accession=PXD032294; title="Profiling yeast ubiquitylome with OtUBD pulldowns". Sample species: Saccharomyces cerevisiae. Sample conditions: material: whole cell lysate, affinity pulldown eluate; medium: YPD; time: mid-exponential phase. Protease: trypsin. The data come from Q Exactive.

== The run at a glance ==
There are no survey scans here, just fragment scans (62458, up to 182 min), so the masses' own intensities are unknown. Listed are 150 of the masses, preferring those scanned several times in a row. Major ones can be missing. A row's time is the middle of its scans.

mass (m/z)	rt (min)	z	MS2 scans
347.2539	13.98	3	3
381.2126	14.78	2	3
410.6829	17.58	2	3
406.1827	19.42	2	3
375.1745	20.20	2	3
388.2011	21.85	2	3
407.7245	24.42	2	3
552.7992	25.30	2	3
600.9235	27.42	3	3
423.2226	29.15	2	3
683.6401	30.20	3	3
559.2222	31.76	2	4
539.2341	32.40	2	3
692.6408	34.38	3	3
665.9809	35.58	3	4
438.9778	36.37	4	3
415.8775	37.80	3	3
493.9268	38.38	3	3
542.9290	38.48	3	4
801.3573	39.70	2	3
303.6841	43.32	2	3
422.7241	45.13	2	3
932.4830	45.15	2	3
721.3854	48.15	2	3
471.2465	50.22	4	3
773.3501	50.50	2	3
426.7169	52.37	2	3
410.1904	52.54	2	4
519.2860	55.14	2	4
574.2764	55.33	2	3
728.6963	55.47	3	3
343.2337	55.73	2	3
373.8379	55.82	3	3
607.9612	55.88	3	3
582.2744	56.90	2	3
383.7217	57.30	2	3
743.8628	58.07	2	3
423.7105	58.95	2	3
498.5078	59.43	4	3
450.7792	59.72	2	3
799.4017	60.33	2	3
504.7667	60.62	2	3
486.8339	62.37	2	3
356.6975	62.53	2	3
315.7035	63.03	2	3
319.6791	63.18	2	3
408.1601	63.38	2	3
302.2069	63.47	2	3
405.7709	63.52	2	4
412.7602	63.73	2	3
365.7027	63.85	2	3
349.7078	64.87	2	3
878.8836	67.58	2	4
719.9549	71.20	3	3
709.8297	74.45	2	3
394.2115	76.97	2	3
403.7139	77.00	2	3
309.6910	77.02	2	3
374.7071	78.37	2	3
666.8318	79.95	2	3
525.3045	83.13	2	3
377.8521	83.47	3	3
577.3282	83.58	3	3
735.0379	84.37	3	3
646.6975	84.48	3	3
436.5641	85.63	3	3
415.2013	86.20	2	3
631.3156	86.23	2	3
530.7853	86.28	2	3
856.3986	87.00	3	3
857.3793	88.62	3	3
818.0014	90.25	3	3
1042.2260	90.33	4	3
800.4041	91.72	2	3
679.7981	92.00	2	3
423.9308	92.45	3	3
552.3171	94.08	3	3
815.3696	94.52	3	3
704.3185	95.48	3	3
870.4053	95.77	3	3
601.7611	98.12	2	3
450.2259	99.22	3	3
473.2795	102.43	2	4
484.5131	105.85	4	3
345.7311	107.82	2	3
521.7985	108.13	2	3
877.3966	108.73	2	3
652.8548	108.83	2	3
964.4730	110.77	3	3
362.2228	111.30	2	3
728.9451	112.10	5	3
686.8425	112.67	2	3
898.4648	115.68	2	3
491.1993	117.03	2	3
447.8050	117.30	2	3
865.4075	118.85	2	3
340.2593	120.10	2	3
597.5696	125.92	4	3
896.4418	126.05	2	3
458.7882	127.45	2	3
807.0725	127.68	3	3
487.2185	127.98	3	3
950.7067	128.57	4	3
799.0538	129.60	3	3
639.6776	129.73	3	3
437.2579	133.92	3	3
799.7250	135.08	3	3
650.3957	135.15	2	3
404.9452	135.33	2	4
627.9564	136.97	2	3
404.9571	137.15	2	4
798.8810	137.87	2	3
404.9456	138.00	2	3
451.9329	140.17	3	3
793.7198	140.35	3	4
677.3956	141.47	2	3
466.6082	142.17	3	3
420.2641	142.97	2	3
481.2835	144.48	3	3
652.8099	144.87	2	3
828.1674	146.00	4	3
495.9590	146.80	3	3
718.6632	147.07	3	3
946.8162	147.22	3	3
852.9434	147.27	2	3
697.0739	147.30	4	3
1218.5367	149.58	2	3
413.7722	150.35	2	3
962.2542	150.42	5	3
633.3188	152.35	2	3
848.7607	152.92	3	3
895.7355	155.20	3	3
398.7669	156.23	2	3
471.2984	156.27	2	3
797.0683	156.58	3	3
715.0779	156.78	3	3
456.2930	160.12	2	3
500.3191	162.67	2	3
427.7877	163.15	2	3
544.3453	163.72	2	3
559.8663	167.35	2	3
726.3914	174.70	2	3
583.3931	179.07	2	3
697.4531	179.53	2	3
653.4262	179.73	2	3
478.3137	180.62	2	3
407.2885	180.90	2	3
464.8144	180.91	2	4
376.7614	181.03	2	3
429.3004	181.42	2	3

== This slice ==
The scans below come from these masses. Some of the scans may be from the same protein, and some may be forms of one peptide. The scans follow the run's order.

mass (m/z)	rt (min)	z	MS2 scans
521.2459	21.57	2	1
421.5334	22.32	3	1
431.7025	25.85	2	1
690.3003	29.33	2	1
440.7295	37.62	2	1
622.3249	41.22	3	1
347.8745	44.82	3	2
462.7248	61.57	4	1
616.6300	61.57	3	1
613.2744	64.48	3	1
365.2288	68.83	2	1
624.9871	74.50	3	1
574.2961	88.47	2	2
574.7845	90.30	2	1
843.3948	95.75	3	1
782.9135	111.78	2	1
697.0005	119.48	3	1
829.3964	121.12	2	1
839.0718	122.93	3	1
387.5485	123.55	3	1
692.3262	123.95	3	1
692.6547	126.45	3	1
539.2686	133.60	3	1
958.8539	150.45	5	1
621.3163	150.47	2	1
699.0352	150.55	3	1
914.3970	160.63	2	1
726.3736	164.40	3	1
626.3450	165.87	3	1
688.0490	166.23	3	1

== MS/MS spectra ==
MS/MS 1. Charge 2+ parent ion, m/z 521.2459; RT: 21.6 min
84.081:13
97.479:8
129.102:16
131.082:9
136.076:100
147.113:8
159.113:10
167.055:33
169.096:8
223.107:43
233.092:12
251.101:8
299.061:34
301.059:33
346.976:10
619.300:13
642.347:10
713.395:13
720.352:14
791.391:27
Identified fragments:
| m/z | ion |
|---|---|
| 136.076 | imm Y |
| 223.107 | a2 |
| 791.391 | y7 |
| 129.102 | y1-H2O |
| 720.352 | y6 |
| 84.081 | imm K-NH3 |
| 619.300 | y5 |
| 233.092 | b2-H2O |
| 251.101 | b2 |
| 147.113 | y1 |
Hits:
1) YSATSEQQK (very strong, 99%)
Protein: Midasin (MDN1, Q12019)

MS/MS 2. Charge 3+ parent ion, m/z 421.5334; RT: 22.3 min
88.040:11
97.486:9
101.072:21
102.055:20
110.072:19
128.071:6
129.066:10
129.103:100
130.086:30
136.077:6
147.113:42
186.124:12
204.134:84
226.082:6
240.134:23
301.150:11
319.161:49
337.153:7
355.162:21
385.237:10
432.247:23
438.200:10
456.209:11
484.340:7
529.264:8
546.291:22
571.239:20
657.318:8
Identified fragments:
| m/z | ion |
|---|---|
| 129.103 | y1-H2O |
| 204.134 | y2 |
| 319.161 | y3 |
| 147.113 | y1 |
| 130.086 | y1-NH3 |
| 240.134 | b2-H2O |
| 432.247 | y4 |
| 546.291 | y5 |
| 355.162 | b3-H2O |
| 101.072 | imm Q |
| 571.239 | b5-H2O |
| 102.055 | a1 |
| 186.124 | y2-H2O |
| 456.209 | b4-H2O |
| 88.040 | imm D |
| 301.150 | y3-H2O |
| 657.318 | y6-NH3 |
| 529.264 | y5-NH3 |
Hits:
1) EKDTDQNLDGK (very strong, 99%)
Protein: Midasin (MDN1, Q12019)

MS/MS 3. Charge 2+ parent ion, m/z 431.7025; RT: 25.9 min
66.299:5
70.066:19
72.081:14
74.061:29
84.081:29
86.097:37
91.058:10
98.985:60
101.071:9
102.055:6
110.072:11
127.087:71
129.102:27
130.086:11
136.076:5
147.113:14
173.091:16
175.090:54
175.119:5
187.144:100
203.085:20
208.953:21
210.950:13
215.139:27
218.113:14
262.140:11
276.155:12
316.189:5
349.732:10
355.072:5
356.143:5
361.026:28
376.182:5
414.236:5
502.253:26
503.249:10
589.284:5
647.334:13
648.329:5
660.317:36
Identified fragments:
| m/z | ion |
|---|---|
| 175.090 | a2 |
| 660.317 | y6 |
| 84.081 | imm K-NH3 |
| 129.102 | y1-H2O |
| 502.253 | y4 |
| 203.085 | b2 |
| 70.066 | imm P |
| 147.113 | y1 |
| 276.155 | y2 |
| 130.086 | y1-NH3 |
| 102.055 | imm E |
| 589.284 | y5 |
| 356.143 | PEE internal |
Hits:
1) AMASPEEK (very strong, 99%)
Protein: Dolichyl-diphosphooligosaccharide--protein glycosyltransferase subunit STT3 (STT3, P39007)

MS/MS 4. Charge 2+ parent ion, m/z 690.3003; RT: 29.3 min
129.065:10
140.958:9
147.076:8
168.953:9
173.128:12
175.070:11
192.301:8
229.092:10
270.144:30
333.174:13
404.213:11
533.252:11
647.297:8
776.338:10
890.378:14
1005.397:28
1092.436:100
Identified fragments:
| m/z | ion |
|---|---|
| 1092.436 | y10 |
| 270.144 | b3-H2O |
| 1005.397 | y9 |
| 890.378 | y8 |
| 333.174 | y3 |
| 404.213 | y4 |
| 175.070 | b2 |
| 533.252 | y5 |
| 129.065 | AG internal |
| 776.338 | y7 |
| 647.297 | y6 |
| 147.076 | a2 |
Hits:
1) SSISDNENEAGEK (very strong, 99%)
Protein: Glycerol uptake/efflux facilitator protein (FPS1, P23900)

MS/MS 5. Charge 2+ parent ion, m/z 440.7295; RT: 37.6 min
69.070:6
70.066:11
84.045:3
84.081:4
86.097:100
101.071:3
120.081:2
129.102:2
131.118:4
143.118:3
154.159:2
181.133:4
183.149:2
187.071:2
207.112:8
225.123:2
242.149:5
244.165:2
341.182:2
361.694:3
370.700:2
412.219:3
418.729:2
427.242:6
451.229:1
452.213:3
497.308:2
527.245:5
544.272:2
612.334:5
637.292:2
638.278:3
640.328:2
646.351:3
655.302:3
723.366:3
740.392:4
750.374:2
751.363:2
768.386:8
Identified fragments:
| m/z | ion |
|---|---|
| 86.097 | imm L/I |
| 207.112 | a2 |
| 242.149 | QI internal |
| 84.081 | imm K-NH3 |
| 84.045 | imm Q-NH3 |
| 101.071 | imm Q |
| 646.351 | y6 |
| 120.081 | imm F |
| 129.102 | y1-H2O |
Hits:
1) SFSGNQIK (weak, 60%)
Protein: Midasin (MDN1, Q12019), if the peptide is right

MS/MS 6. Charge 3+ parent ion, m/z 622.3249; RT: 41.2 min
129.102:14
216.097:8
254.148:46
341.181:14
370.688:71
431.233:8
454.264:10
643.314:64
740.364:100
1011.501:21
Identified fragments:
| m/z | ion |
|---|---|
| 740.364 | y6 |
| 370.688 | y6++ |
Hits:
1) RQTKYFSTIAYTETR (weak, 60%)
Protein: Putative uncharacterized protein YOR008W-B (YOR008W-B, P0C5Q9), if the peptide is right

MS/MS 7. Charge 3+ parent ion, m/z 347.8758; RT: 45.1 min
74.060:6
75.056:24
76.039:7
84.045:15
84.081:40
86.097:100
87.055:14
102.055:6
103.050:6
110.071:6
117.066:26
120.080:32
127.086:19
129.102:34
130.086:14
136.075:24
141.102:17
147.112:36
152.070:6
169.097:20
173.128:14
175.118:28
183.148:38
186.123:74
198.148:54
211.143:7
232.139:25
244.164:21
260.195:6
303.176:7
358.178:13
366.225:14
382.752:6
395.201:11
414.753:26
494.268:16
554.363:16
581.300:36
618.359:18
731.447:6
Identified fragments:
| m/z | ion |
|---|---|
| 86.097 | imm L/I |
| 186.123 | a2 |
| 84.081 | imm K-NH3 |
| 147.112 | y1 |
| 129.102 | y1-H2O |
| 414.753 | y7++ |
| 244.164 | y2 |
| 618.359 | y5 |
| 554.363 | y5-CH4SO |
| 130.086 | y1-NH3 |
| 87.055 | a1 |
| 366.225 | y6++ |
| 358.178 | PIM[Oxidation] internal |
| 74.060 | y1++ |
| 382.752 | y7-CH4SO++ |
| 731.447 | y6 |
Hits:
1) NVPIM[Oxidation]VKPK (very strong, 99%)
Protein: Glycerol uptake/efflux facilitator protein (FPS1, P23900)

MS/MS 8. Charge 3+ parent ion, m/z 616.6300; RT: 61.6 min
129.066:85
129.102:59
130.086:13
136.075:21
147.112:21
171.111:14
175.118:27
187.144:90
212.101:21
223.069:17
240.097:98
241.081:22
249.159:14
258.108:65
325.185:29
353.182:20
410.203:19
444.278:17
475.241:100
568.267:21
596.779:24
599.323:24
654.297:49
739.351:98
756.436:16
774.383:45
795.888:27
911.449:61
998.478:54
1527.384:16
Identified fragments:
| m/z | ion |
|---|---|
| 475.241 | y3 |
| 240.097 | b2-H2O |
| 739.351 | y13++ |
| 258.108 | b2 |
| 911.449 | y7 |
| 998.478 | y8 |
| 654.297 | y11++ |
| 774.383 | y6 |
| 175.118 | y1 |
| 795.888 | y14++ |
| 596.779 | y10++ |
| 241.081 | b2-NH3 |
| 568.267 | y9++ |
| 136.075 | imm Y |
| 353.182 | b3-H2O |
| 410.203 | b4-H2O |
| 171.111 | IG internal |
Hits:
1) EQIGIDGHSHALDHYR (very strong, 99%)
Protein: Ubiquitin carboxyl-terminal hydrolase 14 (UBP14, P38237)

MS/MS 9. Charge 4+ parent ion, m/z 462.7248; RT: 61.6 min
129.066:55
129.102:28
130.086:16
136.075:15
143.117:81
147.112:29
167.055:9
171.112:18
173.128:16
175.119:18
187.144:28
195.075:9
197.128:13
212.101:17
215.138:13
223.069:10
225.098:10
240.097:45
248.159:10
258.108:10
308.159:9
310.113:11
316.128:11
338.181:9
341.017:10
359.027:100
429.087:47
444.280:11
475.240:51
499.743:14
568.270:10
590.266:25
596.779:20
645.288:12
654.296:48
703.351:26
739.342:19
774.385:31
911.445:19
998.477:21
The same neutral mass as scan 8, at another charge and at about the same time. Shared peaks include that scan's y3, y6, y7, y8, y9++, y10++, y11++ and y13++.
Identified fragments:
| m/z | ion |
|---|---|
| 143.117 | IG-CO internal |
| 475.240 | y3 |
| 654.296 | y11++ |
| 240.097 | b2-H2O |
| 774.385 | y6 |
| 703.351 | y5 |
| 590.266 | y4 |
| 998.477 | y8 |
| 596.779 | y10++ |
| 739.342 | y13++ |
| 911.445 | y7 |
| 175.119 | y1 |
| 171.112 | IG internal |
| 136.075 | imm Y |
| 499.743 | y8++ |
| 645.288 | y11-H2O++ |
| 310.113 | DGH internal |
| 225.098 | HS internal |
| 568.270 | y9++ |
| 258.108 | b2 |
| 338.181 | y2 |
Hits:
1) EQIGIDGHSHALDHYR (very strong, 99%)
Protein: Ubiquitin carboxyl-terminal hydrolase 14 (UBP14, P38237)

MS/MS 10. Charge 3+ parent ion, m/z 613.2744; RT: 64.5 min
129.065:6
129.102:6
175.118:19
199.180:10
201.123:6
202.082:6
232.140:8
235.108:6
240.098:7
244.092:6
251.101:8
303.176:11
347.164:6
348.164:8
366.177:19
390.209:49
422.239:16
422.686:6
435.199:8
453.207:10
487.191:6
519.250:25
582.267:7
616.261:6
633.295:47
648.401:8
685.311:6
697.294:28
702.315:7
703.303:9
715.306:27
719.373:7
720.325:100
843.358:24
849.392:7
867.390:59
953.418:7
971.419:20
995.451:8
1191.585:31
Identified fragments:
| m/z | ion |
|---|---|
| 720.325 | y7 |
| 867.390 | y8 |
| 390.209 | y4 |
| 633.295 | y6 |
| 697.294 | b6-H2O |
| 715.306 | b6 |
| 519.250 | y5 |
| 843.358 | b7 |
| 971.419 | b8 |
| 175.118 | y1 |
| 366.177 | b3 |
| 303.176 | y3 |
| 453.207 | b4 |
| 703.303 | y7-NH3 |
| 348.164 | b3-H2O |
| 995.451 | y9 |
| 435.199 | b4-H2O |
| 702.315 | y7-H2O |
| 953.418 | b8-H2O |
| 582.267 | b5-H2O |
| 849.392 | y8-H2O |
| 616.261 | y6-NH3 |
| 129.065 | GA internal |
| 487.191 | HSFD internal |
| 235.108 | SF internal |
| 244.092 | DQ internal |
| 201.123 | a2 |
| 202.082 | SN internal |
Hits:
1) EVHSFDQQFSNESGAR (very strong, 99%)
Protein: Midasin (MDN1, Q12019)

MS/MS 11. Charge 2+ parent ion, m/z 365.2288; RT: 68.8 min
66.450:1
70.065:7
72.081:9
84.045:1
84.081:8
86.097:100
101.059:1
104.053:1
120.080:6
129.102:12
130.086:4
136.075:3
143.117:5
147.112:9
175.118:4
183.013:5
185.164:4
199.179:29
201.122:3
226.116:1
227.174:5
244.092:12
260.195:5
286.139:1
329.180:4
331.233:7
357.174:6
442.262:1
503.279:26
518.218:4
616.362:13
Identified fragments:
| m/z | ion |
|---|---|
| 86.097 | imm L/I |
| 199.179 | a2 |
| 503.279 | y5 |
| 616.362 | y6 |
| 129.102 | y1-H2O |
| 244.092 | GDA internal |
| 147.112 | y1 |
| 84.081 | imm K-NH3 |
| 331.233 | y3 |
| 357.174 | LGDA internal |
| 260.195 | y2 |
| 227.174 | b2 |
| 130.086 | y1-NH3 |
| 286.139 | LGD internal |
Hits:
1) LLGDALK (very strong, 99%)
Protein: Midasin (MDN1, Q12019)

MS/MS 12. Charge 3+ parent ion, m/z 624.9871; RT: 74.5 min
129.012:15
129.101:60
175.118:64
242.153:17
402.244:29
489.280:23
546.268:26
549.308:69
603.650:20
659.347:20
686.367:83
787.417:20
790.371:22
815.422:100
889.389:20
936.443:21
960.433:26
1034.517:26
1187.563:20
Identified fragments:
| m/z | ion |
|---|---|
| 686.367 | y5 |
| 549.308 | y4 |
| 175.118 | y1 |
| 402.244 | y3 |
| 546.268 | b4 |
| 787.417 | b6 |
| 659.347 | b5 |
| 1187.563 | b10 |
| 603.650 | parent-CH4SO+++ |
Hits:
1) RLEM[Oxidation]LQQNSAHFLNR (very strong, 99%)
Protein: Midasin (MDN1, Q12019)

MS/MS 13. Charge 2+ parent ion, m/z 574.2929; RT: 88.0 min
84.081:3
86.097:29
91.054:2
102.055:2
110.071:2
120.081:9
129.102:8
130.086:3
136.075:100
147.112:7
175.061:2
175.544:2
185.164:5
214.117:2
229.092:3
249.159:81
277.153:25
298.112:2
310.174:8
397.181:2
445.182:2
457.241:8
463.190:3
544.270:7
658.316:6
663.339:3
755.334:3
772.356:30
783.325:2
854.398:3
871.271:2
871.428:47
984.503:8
Identified fragments:
| m/z | ion |
|---|---|
| 136.075 | imm Y |
| 249.159 | a2 |
| 871.428 | y7 |
| 772.356 | y6 |
| 86.097 | imm L/I |
| 277.153 | b2 |
| 120.081 | imm F |
| 310.174 | y2 |
| 457.241 | y3 |
| 984.503 | y8 |
| 129.102 | y1-H2O |
| 544.270 | y4 |
| 147.112 | y1 |
| 658.316 | y5 |
| 84.081 | imm K-NH3 |
| 854.398 | y7-NH3 |
| 130.086 | y1-NH3 |
| 463.190 | NNSF internal |
| 229.092 | NN internal |
| 755.334 | y6-NH3 |
| 214.117 | VN internal |
Hits:
1) YLVNNSFYK (very strong, 99%)
Protein: Dolichyl-diphosphooligosaccharide--protein glycosyltransferase subunit STT3 (STT3, P39007)

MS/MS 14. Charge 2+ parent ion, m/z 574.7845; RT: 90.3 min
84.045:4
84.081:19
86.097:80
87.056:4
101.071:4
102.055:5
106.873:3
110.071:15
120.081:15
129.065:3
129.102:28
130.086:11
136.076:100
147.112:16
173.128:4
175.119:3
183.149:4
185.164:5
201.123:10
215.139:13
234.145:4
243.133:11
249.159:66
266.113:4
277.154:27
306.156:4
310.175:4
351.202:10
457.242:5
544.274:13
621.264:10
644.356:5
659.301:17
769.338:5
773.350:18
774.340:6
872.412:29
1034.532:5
Compared with scan 13, the neutral mass is about 0.98 Da heavier. Shared peaks include scan 13's b2, y1, y2, y3 and y4. Moved by the same mass: scan 13's y5 to 659.301, y6 to 773.350, y7 to 872.412.
Identified fragments:
| m/z | ion |
|---|---|
| 136.076 | imm Y |
| 86.097 | imm L/I |
| 249.159 | a2 |
| 872.412 | y7 |
| 129.102 | y1-H2O |
| 277.154 | b2 |
| 84.081 | imm K-NH3 |
| 773.350 | y6 |
| 659.301 | y5 |
| 147.112 | y1 |
| 120.081 | imm F |
| 544.274 | y4 |
| 130.086 | y1-NH3 |
| 457.242 | y3 |
| 310.175 | y2 |
| 87.056 | imm N |
Hits:
1) YLVNN[Deamidated]SFYK (very strong, 98%)
Protein: Dolichyl-diphosphooligosaccharide--protein glycosyltransferase subunit STT3 (STT3, P39007)

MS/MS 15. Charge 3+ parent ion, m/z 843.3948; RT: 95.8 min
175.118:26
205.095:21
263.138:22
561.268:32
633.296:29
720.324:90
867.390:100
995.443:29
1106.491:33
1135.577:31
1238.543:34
Identified fragments:
| m/z | ion |
|---|---|
| 867.390 | y8 |
| 720.324 | y7 |
| 1238.543 | y11 |
| 1106.491 | y10-NH3 |
| 561.268 | b5 |
| 995.443 | y9 |
| 633.296 | y6 |
| 175.118 | y1 |
| 205.095 | b2 |
Hits:
1) FGENIKEVHSFDQQFSNESGAR at M+2 (strong, 90%)
Protein: Midasin (MDN1, Q12019)

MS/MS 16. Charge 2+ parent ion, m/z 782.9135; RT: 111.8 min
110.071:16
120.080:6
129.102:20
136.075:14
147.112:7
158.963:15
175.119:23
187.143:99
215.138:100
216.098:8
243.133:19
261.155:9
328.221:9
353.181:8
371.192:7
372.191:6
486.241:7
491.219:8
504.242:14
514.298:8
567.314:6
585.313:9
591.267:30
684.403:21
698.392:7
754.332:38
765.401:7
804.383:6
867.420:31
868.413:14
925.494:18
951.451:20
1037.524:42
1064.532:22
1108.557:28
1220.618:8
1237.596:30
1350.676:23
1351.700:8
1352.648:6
Identified fragments:
| m/z | ion |
|---|---|
| 215.138 | b2 |
| 187.143 | a2 |
| 1037.524 | y9 |
| 754.332 | y6 |
| 867.420 | y7 |
| 1237.596 | y11 |
| 591.267 | y5 |
| 1108.557 | y10 |
| 1350.676 | y12 |
| 129.102 | y1-H2O |
| 243.133 | IE internal |
| 504.242 | y4 |
| 136.075 | imm Y |
| 261.155 | y2 |
| 585.313 | b6 |
| 328.221 | b3 |
| 698.392 | b7 |
| 371.192 | IEAG internal |
| 147.112 | y1 |
| 372.191 | y3-H2O |
| 567.314 | b6-H2O |
Hits:
1) TIIEAGLLYSNENK (very strong, 99%)
Protein: Midasin (MDN1, Q12019)

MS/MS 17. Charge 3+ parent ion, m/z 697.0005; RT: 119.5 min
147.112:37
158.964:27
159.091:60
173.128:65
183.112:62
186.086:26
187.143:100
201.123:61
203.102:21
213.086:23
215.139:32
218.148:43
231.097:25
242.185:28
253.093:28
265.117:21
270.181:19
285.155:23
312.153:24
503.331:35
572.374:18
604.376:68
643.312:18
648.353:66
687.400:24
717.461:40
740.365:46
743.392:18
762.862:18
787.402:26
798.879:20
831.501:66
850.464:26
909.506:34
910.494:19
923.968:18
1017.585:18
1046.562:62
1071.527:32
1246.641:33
Identified fragments:
| m/z | ion |
|---|---|
| 173.128 | a2 |
| 1046.562 | y9 |
| 183.112 | b2-H2O |
| 201.123 | b2 |
| 218.148 | y2 |
| 147.112 | y1 |
| 909.506 | y8 |
| 312.153 | b3-H2O |
| 762.862 | y13++ |
Hits:
1) VTEYAC[Methylthio]DTIHSNYLTIAK at M+1 (strong, 90%)
Protein: Ubiquitin carboxyl-terminal hydrolase 14 (UBP14, P38237)

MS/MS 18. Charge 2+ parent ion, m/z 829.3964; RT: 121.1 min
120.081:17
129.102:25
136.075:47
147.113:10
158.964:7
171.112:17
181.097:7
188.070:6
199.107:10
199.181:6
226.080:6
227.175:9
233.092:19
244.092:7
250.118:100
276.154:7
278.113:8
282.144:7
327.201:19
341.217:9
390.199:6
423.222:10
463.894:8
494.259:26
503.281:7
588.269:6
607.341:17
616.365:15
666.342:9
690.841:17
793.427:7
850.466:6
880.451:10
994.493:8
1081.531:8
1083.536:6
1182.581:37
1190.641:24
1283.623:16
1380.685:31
Identified fragments:
| m/z | ion |
|---|---|
| 250.118 | a2 |
| 136.075 | imm Y |
| 1182.581 | y10 |
| 1380.685 | y12 |
| 494.259 | y4 |
| 129.102 | y1-H2O |
| 607.341 | y5 |
| 171.112 | PT-CO internal |
| 120.081 | imm F |
| 690.841 | y12++ |
| 1283.623 | y11 |
| 880.451 | y7 |
| 147.113 | y1 |
| 199.107 | PT internal |
| 423.222 | y3 |
| 1081.531 | y9 |
| 994.493 | y8 |
| 278.113 | b2 |
| 793.427 | y6 |
| 276.154 | y2 |
| 181.097 | PT-H2O internal |
Hits:
1) NYPTTSNSWLAFEK (very strong, 99%)
Protein: Midasin (MDN1, Q12019)

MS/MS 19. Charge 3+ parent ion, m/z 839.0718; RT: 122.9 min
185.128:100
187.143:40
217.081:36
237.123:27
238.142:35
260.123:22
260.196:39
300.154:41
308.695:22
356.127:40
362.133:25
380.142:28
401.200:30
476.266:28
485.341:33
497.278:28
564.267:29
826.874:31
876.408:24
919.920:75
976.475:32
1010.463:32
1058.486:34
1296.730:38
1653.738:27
Identified fragments:
| m/z | ion |
|---|---|
| 185.128 | b2 |
| 919.920 | y16++ |
| 300.154 | b3 |
| 260.196 | y2 |
| 217.081 | DT internal |
| 1010.463 | y9 |
| 976.475 | y17++ |
| 826.874 | y14++ |
| 401.200 | b4 |
| 564.267 | b5 |
| 476.266 | y4 |
| 380.142 | DTY internal |
| 362.133 | DTY-H2O internal |
| 876.408 | y15++ |
Hits:
1) LADTYISVFDKDHDANFSSELK (strong, 90%)
Protein: Midasin (MDN1, Q12019)

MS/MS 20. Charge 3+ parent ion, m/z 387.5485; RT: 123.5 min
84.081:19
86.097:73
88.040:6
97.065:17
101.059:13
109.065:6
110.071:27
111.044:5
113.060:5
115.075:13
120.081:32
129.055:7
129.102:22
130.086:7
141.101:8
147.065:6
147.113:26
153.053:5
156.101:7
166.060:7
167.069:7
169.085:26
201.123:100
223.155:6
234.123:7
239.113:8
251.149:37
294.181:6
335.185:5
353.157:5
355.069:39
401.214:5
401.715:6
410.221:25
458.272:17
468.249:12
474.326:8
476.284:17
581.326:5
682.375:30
Identified fragments:
| m/z | ion |
|---|---|
| 201.123 | a2 |
| 86.097 | imm L/I |
| 251.149 | LH internal |
| 120.081 | imm F |
| 682.375 | y6 |
| 110.071 | imm H |
| 147.113 | y1 |
| 410.221 | y7++ |
| 129.102 | y1-H2O |
| 84.081 | imm K-NH3 |
| 468.249 | y4 |
| 239.113 | HT internal |
| 130.086 | y1-NH3 |
| 223.155 | LH-CO internal |
| 88.040 | a1 |
| 294.181 | y2 |
| 581.326 | y5 |
| 401.214 | y7-H2O++ |
Hits:
1) DILHTISSFK (very strong, 99%)
Protein: mRNA-binding protein PUF2 (PUF2, Q12221)

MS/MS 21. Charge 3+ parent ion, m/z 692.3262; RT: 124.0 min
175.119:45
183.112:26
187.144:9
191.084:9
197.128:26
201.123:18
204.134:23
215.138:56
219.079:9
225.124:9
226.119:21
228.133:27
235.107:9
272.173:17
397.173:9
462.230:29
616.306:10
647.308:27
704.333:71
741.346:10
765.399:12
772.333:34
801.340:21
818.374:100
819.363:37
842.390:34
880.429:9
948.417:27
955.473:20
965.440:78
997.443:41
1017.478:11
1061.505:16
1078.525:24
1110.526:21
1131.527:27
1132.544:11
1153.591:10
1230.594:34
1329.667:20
Identified fragments:
| m/z | ion |
|---|---|
| 818.374 | y8 |
| 965.440 | y9 |
| 704.333 | y7 |
| 175.119 | y1 |
| 997.443 | b8 |
| 772.333 | b6 |
| 462.230 | y4 |
| 647.308 | y6 |
| 948.417 | y9-NH3 |
| 1078.525 | y10 |
| 801.340 | y8-NH3 |
| 1110.526 | b9 |
| 226.119 | PQ internal |
| 1061.505 | y10-NH3 |
| 219.079 | b2 |
| 191.084 | a2 |
Hits:
1) MSYKDFPQLFNGGQATDR (very strong, 99%)
Protein: Dolichyl-diphosphooligosaccharide--protein glycosyltransferase subunit STT3 (STT3, P39007)

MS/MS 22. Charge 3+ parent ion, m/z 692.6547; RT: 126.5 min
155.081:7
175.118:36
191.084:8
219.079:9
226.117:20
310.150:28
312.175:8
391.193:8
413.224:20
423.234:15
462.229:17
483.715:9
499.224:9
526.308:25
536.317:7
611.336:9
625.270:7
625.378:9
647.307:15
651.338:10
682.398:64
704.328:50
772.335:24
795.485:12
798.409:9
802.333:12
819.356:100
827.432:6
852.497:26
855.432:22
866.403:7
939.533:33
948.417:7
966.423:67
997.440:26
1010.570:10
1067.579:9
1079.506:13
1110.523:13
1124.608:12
Against scan 21, this peptide measures about 0.99 Da heavier. Shared peaks include that scan's b2, b6, b8, b9, y1, y4, y6 and y7. Moved by the same mass: scan 21's y8 to 819.356, y9 to 966.423, y10 to 1079.506.
Identified fragments:
| m/z | ion |
|---|---|
| 819.356 | y8 |
| 966.423 | y9 |
| 704.328 | y7 |
| 175.118 | y1 |
| 997.440 | b8 |
| 772.335 | b6 |
| 226.117 | PQ internal |
| 462.229 | y4 |
| 647.307 | y6 |
| 1079.506 | y10 |
| 1110.523 | b9 |
| 802.333 | y8-NH3 |
| 483.715 | y9++ |
| 499.224 | b8++ |
| 219.079 | b2 |
| 191.084 | a2 |
| 391.193 | y3 |
| 948.417 | y9-H2O |
Hits:
1) MSYKDFPQLFN[Deamidated]GGQATDR (very strong, 99%)
Protein: Dolichyl-diphosphooligosaccharide--protein glycosyltransferase subunit STT3 (STT3, P39007)

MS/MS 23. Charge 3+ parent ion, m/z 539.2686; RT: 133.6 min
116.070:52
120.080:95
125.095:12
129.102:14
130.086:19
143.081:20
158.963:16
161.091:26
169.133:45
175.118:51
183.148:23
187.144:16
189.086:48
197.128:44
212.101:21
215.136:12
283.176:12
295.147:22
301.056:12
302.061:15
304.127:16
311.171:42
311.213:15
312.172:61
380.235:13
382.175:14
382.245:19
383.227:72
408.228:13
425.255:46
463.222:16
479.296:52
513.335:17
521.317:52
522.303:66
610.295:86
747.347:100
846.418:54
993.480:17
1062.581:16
Identified fragments:
| m/z | ion |
|---|---|
| 747.347 | y6 |
| 120.080 | imm F |
| 610.295 | y5 |
| 846.418 | y7 |
| 175.118 | y1 |
| 189.086 | b2 |
| 161.091 | a2 |
| 993.480 | y8 |
| 463.222 | y4 |
| 382.175 | SFF internal |
Hits:
1) STLSSFFVHFNSSR (very strong, 99%)
Protein: Midasin (MDN1, Q12019)

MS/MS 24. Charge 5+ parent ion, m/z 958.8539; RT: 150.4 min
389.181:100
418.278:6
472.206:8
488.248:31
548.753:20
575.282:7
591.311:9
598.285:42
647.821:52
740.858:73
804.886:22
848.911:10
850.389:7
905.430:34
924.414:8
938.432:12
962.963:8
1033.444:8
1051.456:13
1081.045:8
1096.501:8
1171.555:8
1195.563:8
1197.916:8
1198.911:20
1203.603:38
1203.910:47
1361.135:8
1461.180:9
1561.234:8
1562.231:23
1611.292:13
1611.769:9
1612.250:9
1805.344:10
Identified fragments: none
Hits: unidentified

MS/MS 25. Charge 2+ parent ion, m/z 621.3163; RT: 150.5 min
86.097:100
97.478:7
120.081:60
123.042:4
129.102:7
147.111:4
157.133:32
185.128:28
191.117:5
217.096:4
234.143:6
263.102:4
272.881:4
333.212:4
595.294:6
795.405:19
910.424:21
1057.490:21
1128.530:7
Identified fragments:
| m/z | ion |
|---|---|
| 86.097 | imm L/I |
| 120.081 | imm F |
| 157.133 | a2 |
| 185.128 | b2 |
| 1057.490 | y9 |
| 910.424 | y8 |
| 795.405 | y7 |
| 129.102 | y1-H2O |
| 1128.530 | y10 |
| 595.294 | y5 |
| 234.143 | y2 |
| 333.212 | y3 |
| 263.102 | FD internal |
| 147.111 | y1 |
Hits:
1) LAFDSLC[Methylthio]LVSK (very strong, 99%)
Protein: Midasin (MDN1, Q12019)

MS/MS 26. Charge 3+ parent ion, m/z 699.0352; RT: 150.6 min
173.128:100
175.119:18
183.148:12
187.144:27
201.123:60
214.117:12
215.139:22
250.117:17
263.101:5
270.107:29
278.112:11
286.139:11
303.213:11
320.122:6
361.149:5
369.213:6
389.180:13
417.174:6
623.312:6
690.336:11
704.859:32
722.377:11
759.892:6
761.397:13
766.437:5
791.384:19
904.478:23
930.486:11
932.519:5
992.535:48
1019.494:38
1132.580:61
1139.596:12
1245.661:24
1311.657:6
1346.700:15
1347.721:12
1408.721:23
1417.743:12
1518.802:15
Identified fragments:
| m/z | ion |
|---|---|
| 173.128 | a2 |
| 1132.580 | y9 |
| 201.123 | b2 |
| 1019.494 | y8 |
| 187.144 | TI-CO internal |
| 1245.661 | y10 |
| 904.478 | y7 |
| 215.139 | TI internal |
| 791.384 | y6 |
| 175.119 | y1 |
| 250.117 | NY-CO internal |
| 1518.802 | y13 |
| 1346.700 | y11 |
| 214.117 | VN internal |
| 1417.743 | y12 |
| 278.112 | NY internal |
| 690.336 | y5 |
| 303.213 | y2 |
| 759.892 | y13++ |
Hits:
1) SLVNYTATILDLTEEEKR (very strong, 99%)
Protein: Uncharacterized protein YMR196W (YMR196W, Q04336)
Apparently also in the isolation window: SGFDGLLPGDFPESGSIFKK [z=3] - y7 766.437, y9 992.535, y10 1139.596, y12 1311.657

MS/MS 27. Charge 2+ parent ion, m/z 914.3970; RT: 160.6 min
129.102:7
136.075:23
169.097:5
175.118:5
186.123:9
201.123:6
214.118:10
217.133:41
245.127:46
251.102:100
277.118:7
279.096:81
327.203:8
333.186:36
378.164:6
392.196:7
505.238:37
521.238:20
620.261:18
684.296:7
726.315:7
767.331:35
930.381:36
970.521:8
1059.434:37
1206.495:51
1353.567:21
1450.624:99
Identified fragments:
| m/z | ion |
|---|---|
| 251.102 | a2 |
| 1450.624 | y12 |
| 279.096 | b2 |
| 1206.495 | y10 |
| 245.127 | PF internal |
| 217.133 | PF-CO internal |
| 1059.434 | y9 |
| 505.238 | y5 |
| 333.186 | y3 |
| 767.331 | y7 |
| 136.075 | imm Y |
| 1353.567 | y11 |
| 521.238 | PFFE internal |
| 620.261 | y6 |
| 277.118 | FE internal |
| 684.296 | PFFEY internal |
| 392.196 | PFF internal |
| 378.164 | b3 |
| 175.118 | y1 |
Hits:
1) DYVPFFEYFDGDTGR (very strong, 99%)
Protein: Uncharacterized protein YMR196W (YMR196W, Q04336)

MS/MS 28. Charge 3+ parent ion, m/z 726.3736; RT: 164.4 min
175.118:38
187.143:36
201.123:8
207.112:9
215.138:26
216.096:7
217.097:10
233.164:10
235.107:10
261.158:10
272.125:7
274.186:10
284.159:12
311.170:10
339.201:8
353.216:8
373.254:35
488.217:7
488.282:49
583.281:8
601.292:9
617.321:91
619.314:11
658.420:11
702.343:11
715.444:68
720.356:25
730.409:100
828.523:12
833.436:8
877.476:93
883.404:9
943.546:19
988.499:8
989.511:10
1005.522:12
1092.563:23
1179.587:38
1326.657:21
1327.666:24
Identified fragments:
| m/z | ion |
|---|---|
| 730.409 | y6 |
| 877.476 | y7 |
| 617.321 | y5 |
| 488.282 | y4 |
| 1179.587 | y10 |
| 175.118 | y1 |
| 187.143 | a2 |
| 373.254 | y3 |
| 215.138 | b2 |
| 720.356 | b7-H2O |
| 1327.666 | y11 M+1 |
| 1092.563 | y9 |
| 1326.657 | y11 |
| 284.159 | b3-H2O |
| 1005.522 | y8 |
| 619.314 | b6-H2O |
| 261.158 | IF internal |
| 989.511 | y8-NH3 M+1 |
| 235.107 | SF internal |
| 274.186 | y2 |
| 217.097 | SF-H2O internal |
| 233.164 | IF-CO internal |
| 207.112 | SF-CO internal |
| 988.499 | y8-NH3 |
| 833.436 | b8-H2O |
| 216.096 | SQ internal |
Hits:
1) LTSFTSTIFSSQFLEDVVR (very strong, 99%)
Protein: Midasin (MDN1, Q12019)

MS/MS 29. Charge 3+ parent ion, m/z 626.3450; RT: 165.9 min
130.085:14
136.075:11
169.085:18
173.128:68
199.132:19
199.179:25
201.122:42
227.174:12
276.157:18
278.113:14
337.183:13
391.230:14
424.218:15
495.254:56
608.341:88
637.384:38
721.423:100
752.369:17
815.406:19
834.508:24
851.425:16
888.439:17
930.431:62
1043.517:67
Identified fragments:
| m/z | ion |
|---|---|
| 721.423 | y6 |
| 608.341 | y5 |
| 173.128 | a2 |
| 1043.517 | b9 |
| 930.431 | b8 |
| 495.254 | y4 |
| 201.122 | b2 |
| 199.179 | II-CO internal |
| 834.508 | y7 |
| 815.406 | b7 |
| 424.218 | y3 |
| 278.113 | SW[Trp->Kynurenin] internal |
| 130.085 | y1-NH3 |
| 337.183 | y2 |
| 227.174 | II internal |
Hits:
1) SLEKEIDDIILLASW[Trp->Kynurenin]K (strong, 90%)
Protein: Midasin (MDN1, Q12019)

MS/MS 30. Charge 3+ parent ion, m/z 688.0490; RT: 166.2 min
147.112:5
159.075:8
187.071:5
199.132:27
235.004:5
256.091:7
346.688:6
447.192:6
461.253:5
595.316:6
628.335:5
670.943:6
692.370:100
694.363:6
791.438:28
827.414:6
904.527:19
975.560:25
Identified fragments:
| m/z | ion |
|---|---|
| 692.370 | y6 |
| 791.438 | y7 |
| 975.560 | y9 |
| 904.527 | y8 |
| 159.075 | a2 |
| 256.091 | b3-H2O |
| 346.688 | y6++ |
| 595.316 | y5 |
| 827.414 | b10 |
| 187.071 | b2 |
| 628.335 | b7 |
Hits:
1) DASAGLLAAGFIAIVPGYISR (strong, 90%)
Protein: Dolichyl-diphosphooligosaccharide--protein glycosyltransferase subunit STT3 (STT3, P39007)

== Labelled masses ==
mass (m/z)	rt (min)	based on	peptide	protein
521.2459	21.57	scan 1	YSATSEQQK	MDN1
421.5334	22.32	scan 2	EKDTDQNLDGK	MDN1
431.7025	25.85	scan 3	AMASPEEK	STT3
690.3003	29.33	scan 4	SSISDNENEAGEK	FPS1
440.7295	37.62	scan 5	SFSGNQIK (uncertain)	MDN1, if the peptide is right
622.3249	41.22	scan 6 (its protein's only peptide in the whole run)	RQTKYFSTIAYTETR (uncertain)	YOR008W-B, if the peptide is right (rests on one peptide)
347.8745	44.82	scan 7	NVPIM[Oxidation]VKPK	FPS1
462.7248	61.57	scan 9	EQIGIDGHSHALDHYR	UBP14
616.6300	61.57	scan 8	EQIGIDGHSHALDHYR	UBP14
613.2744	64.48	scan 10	EVHSFDQQFSNESGAR	MDN1
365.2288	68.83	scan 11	LLGDALK	MDN1
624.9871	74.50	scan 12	RLEM[Oxidation]LQQNSAHFLNR	MDN1
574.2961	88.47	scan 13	YLVNNSFYK	STT3
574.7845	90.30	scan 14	YLVNN[Deamidated]SFYK	STT3
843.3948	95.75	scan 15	FGENIKEVHSFDQQFSNESGAR at M+2	MDN1
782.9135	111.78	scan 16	TIIEAGLLYSNENK	MDN1
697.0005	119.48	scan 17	VTEYAC[Methylthio]DTIHSNYLTIAK at M+1	UBP14
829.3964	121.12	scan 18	NYPTTSNSWLAFEK	MDN1
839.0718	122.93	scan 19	LADTYISVFDKDHDANFSSELK	MDN1
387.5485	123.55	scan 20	DILHTISSFK	PUF2
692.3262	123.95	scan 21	MSYKDFPQLFNGGQATDR	STT3
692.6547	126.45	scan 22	MSYKDFPQLFN[Deamidated]GGQATDR	STT3
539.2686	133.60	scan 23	STLSSFFVHFNSSR	MDN1
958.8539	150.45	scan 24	unknown	-
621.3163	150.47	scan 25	LAFDSLC[Methylthio]LVSK	MDN1
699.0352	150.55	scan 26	SLVNYTATILDLTEEEKR	YMR196W
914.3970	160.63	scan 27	DYVPFFEYFDGDTGR	YMR196W
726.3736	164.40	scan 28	LTSFTSTIFSSQFLEDVVR	MDN1
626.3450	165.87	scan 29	SLEKEIDDIILLASW[Trp->Kynurenin]K	MDN1
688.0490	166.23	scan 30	DASAGLLAAGFIAIVPGYISR	STT3

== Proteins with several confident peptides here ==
- Scans 1, 2, 10, 11, 12, 15, 16, 18, 19, 23, 25, 28 and 29: 13 peptides of Midasin (MDN1, Q12019). These scans cover residues 2623-2636, 2769-2787, 3018-3032, 3210-3231, 3499-3514, 3549-3562, 3663-3669, 3823-3831, 3838-3851, 4170-4180, 4723-4733 and 4748-4769 of its 4910 residues. Scan 5 may belong here too.
- Scans 3, 13, 14, 21, 22 and 30: 4 peptides of Dolichyl-diphosphooligosaccharide--protein glycosyltransferase subunit STT3 (STT3, P39007). These scans cover residues 57-65, 139-159, 549-556 and 632-649 of its 718 residues.
- Scans 4 and 7: 2 peptides of Glycerol uptake/efflux facilitator protein (FPS1, P23900). These scans cover residues 215-223 and 598-610 of its 669 residues.
- Scans 8, 9 and 17: 2 peptides of Ubiquitin carboxyl-terminal hydrolase 14 (UBP14, P38237). These scans cover residues 63-80 and 215-230 of its 781 residues.
- Scans 26 and 27: 2 peptides of Uncharacterized protein YMR196W (YMR196W, Q04336). These scans cover residues 908-922 and 984-1001 of its 1088 residues.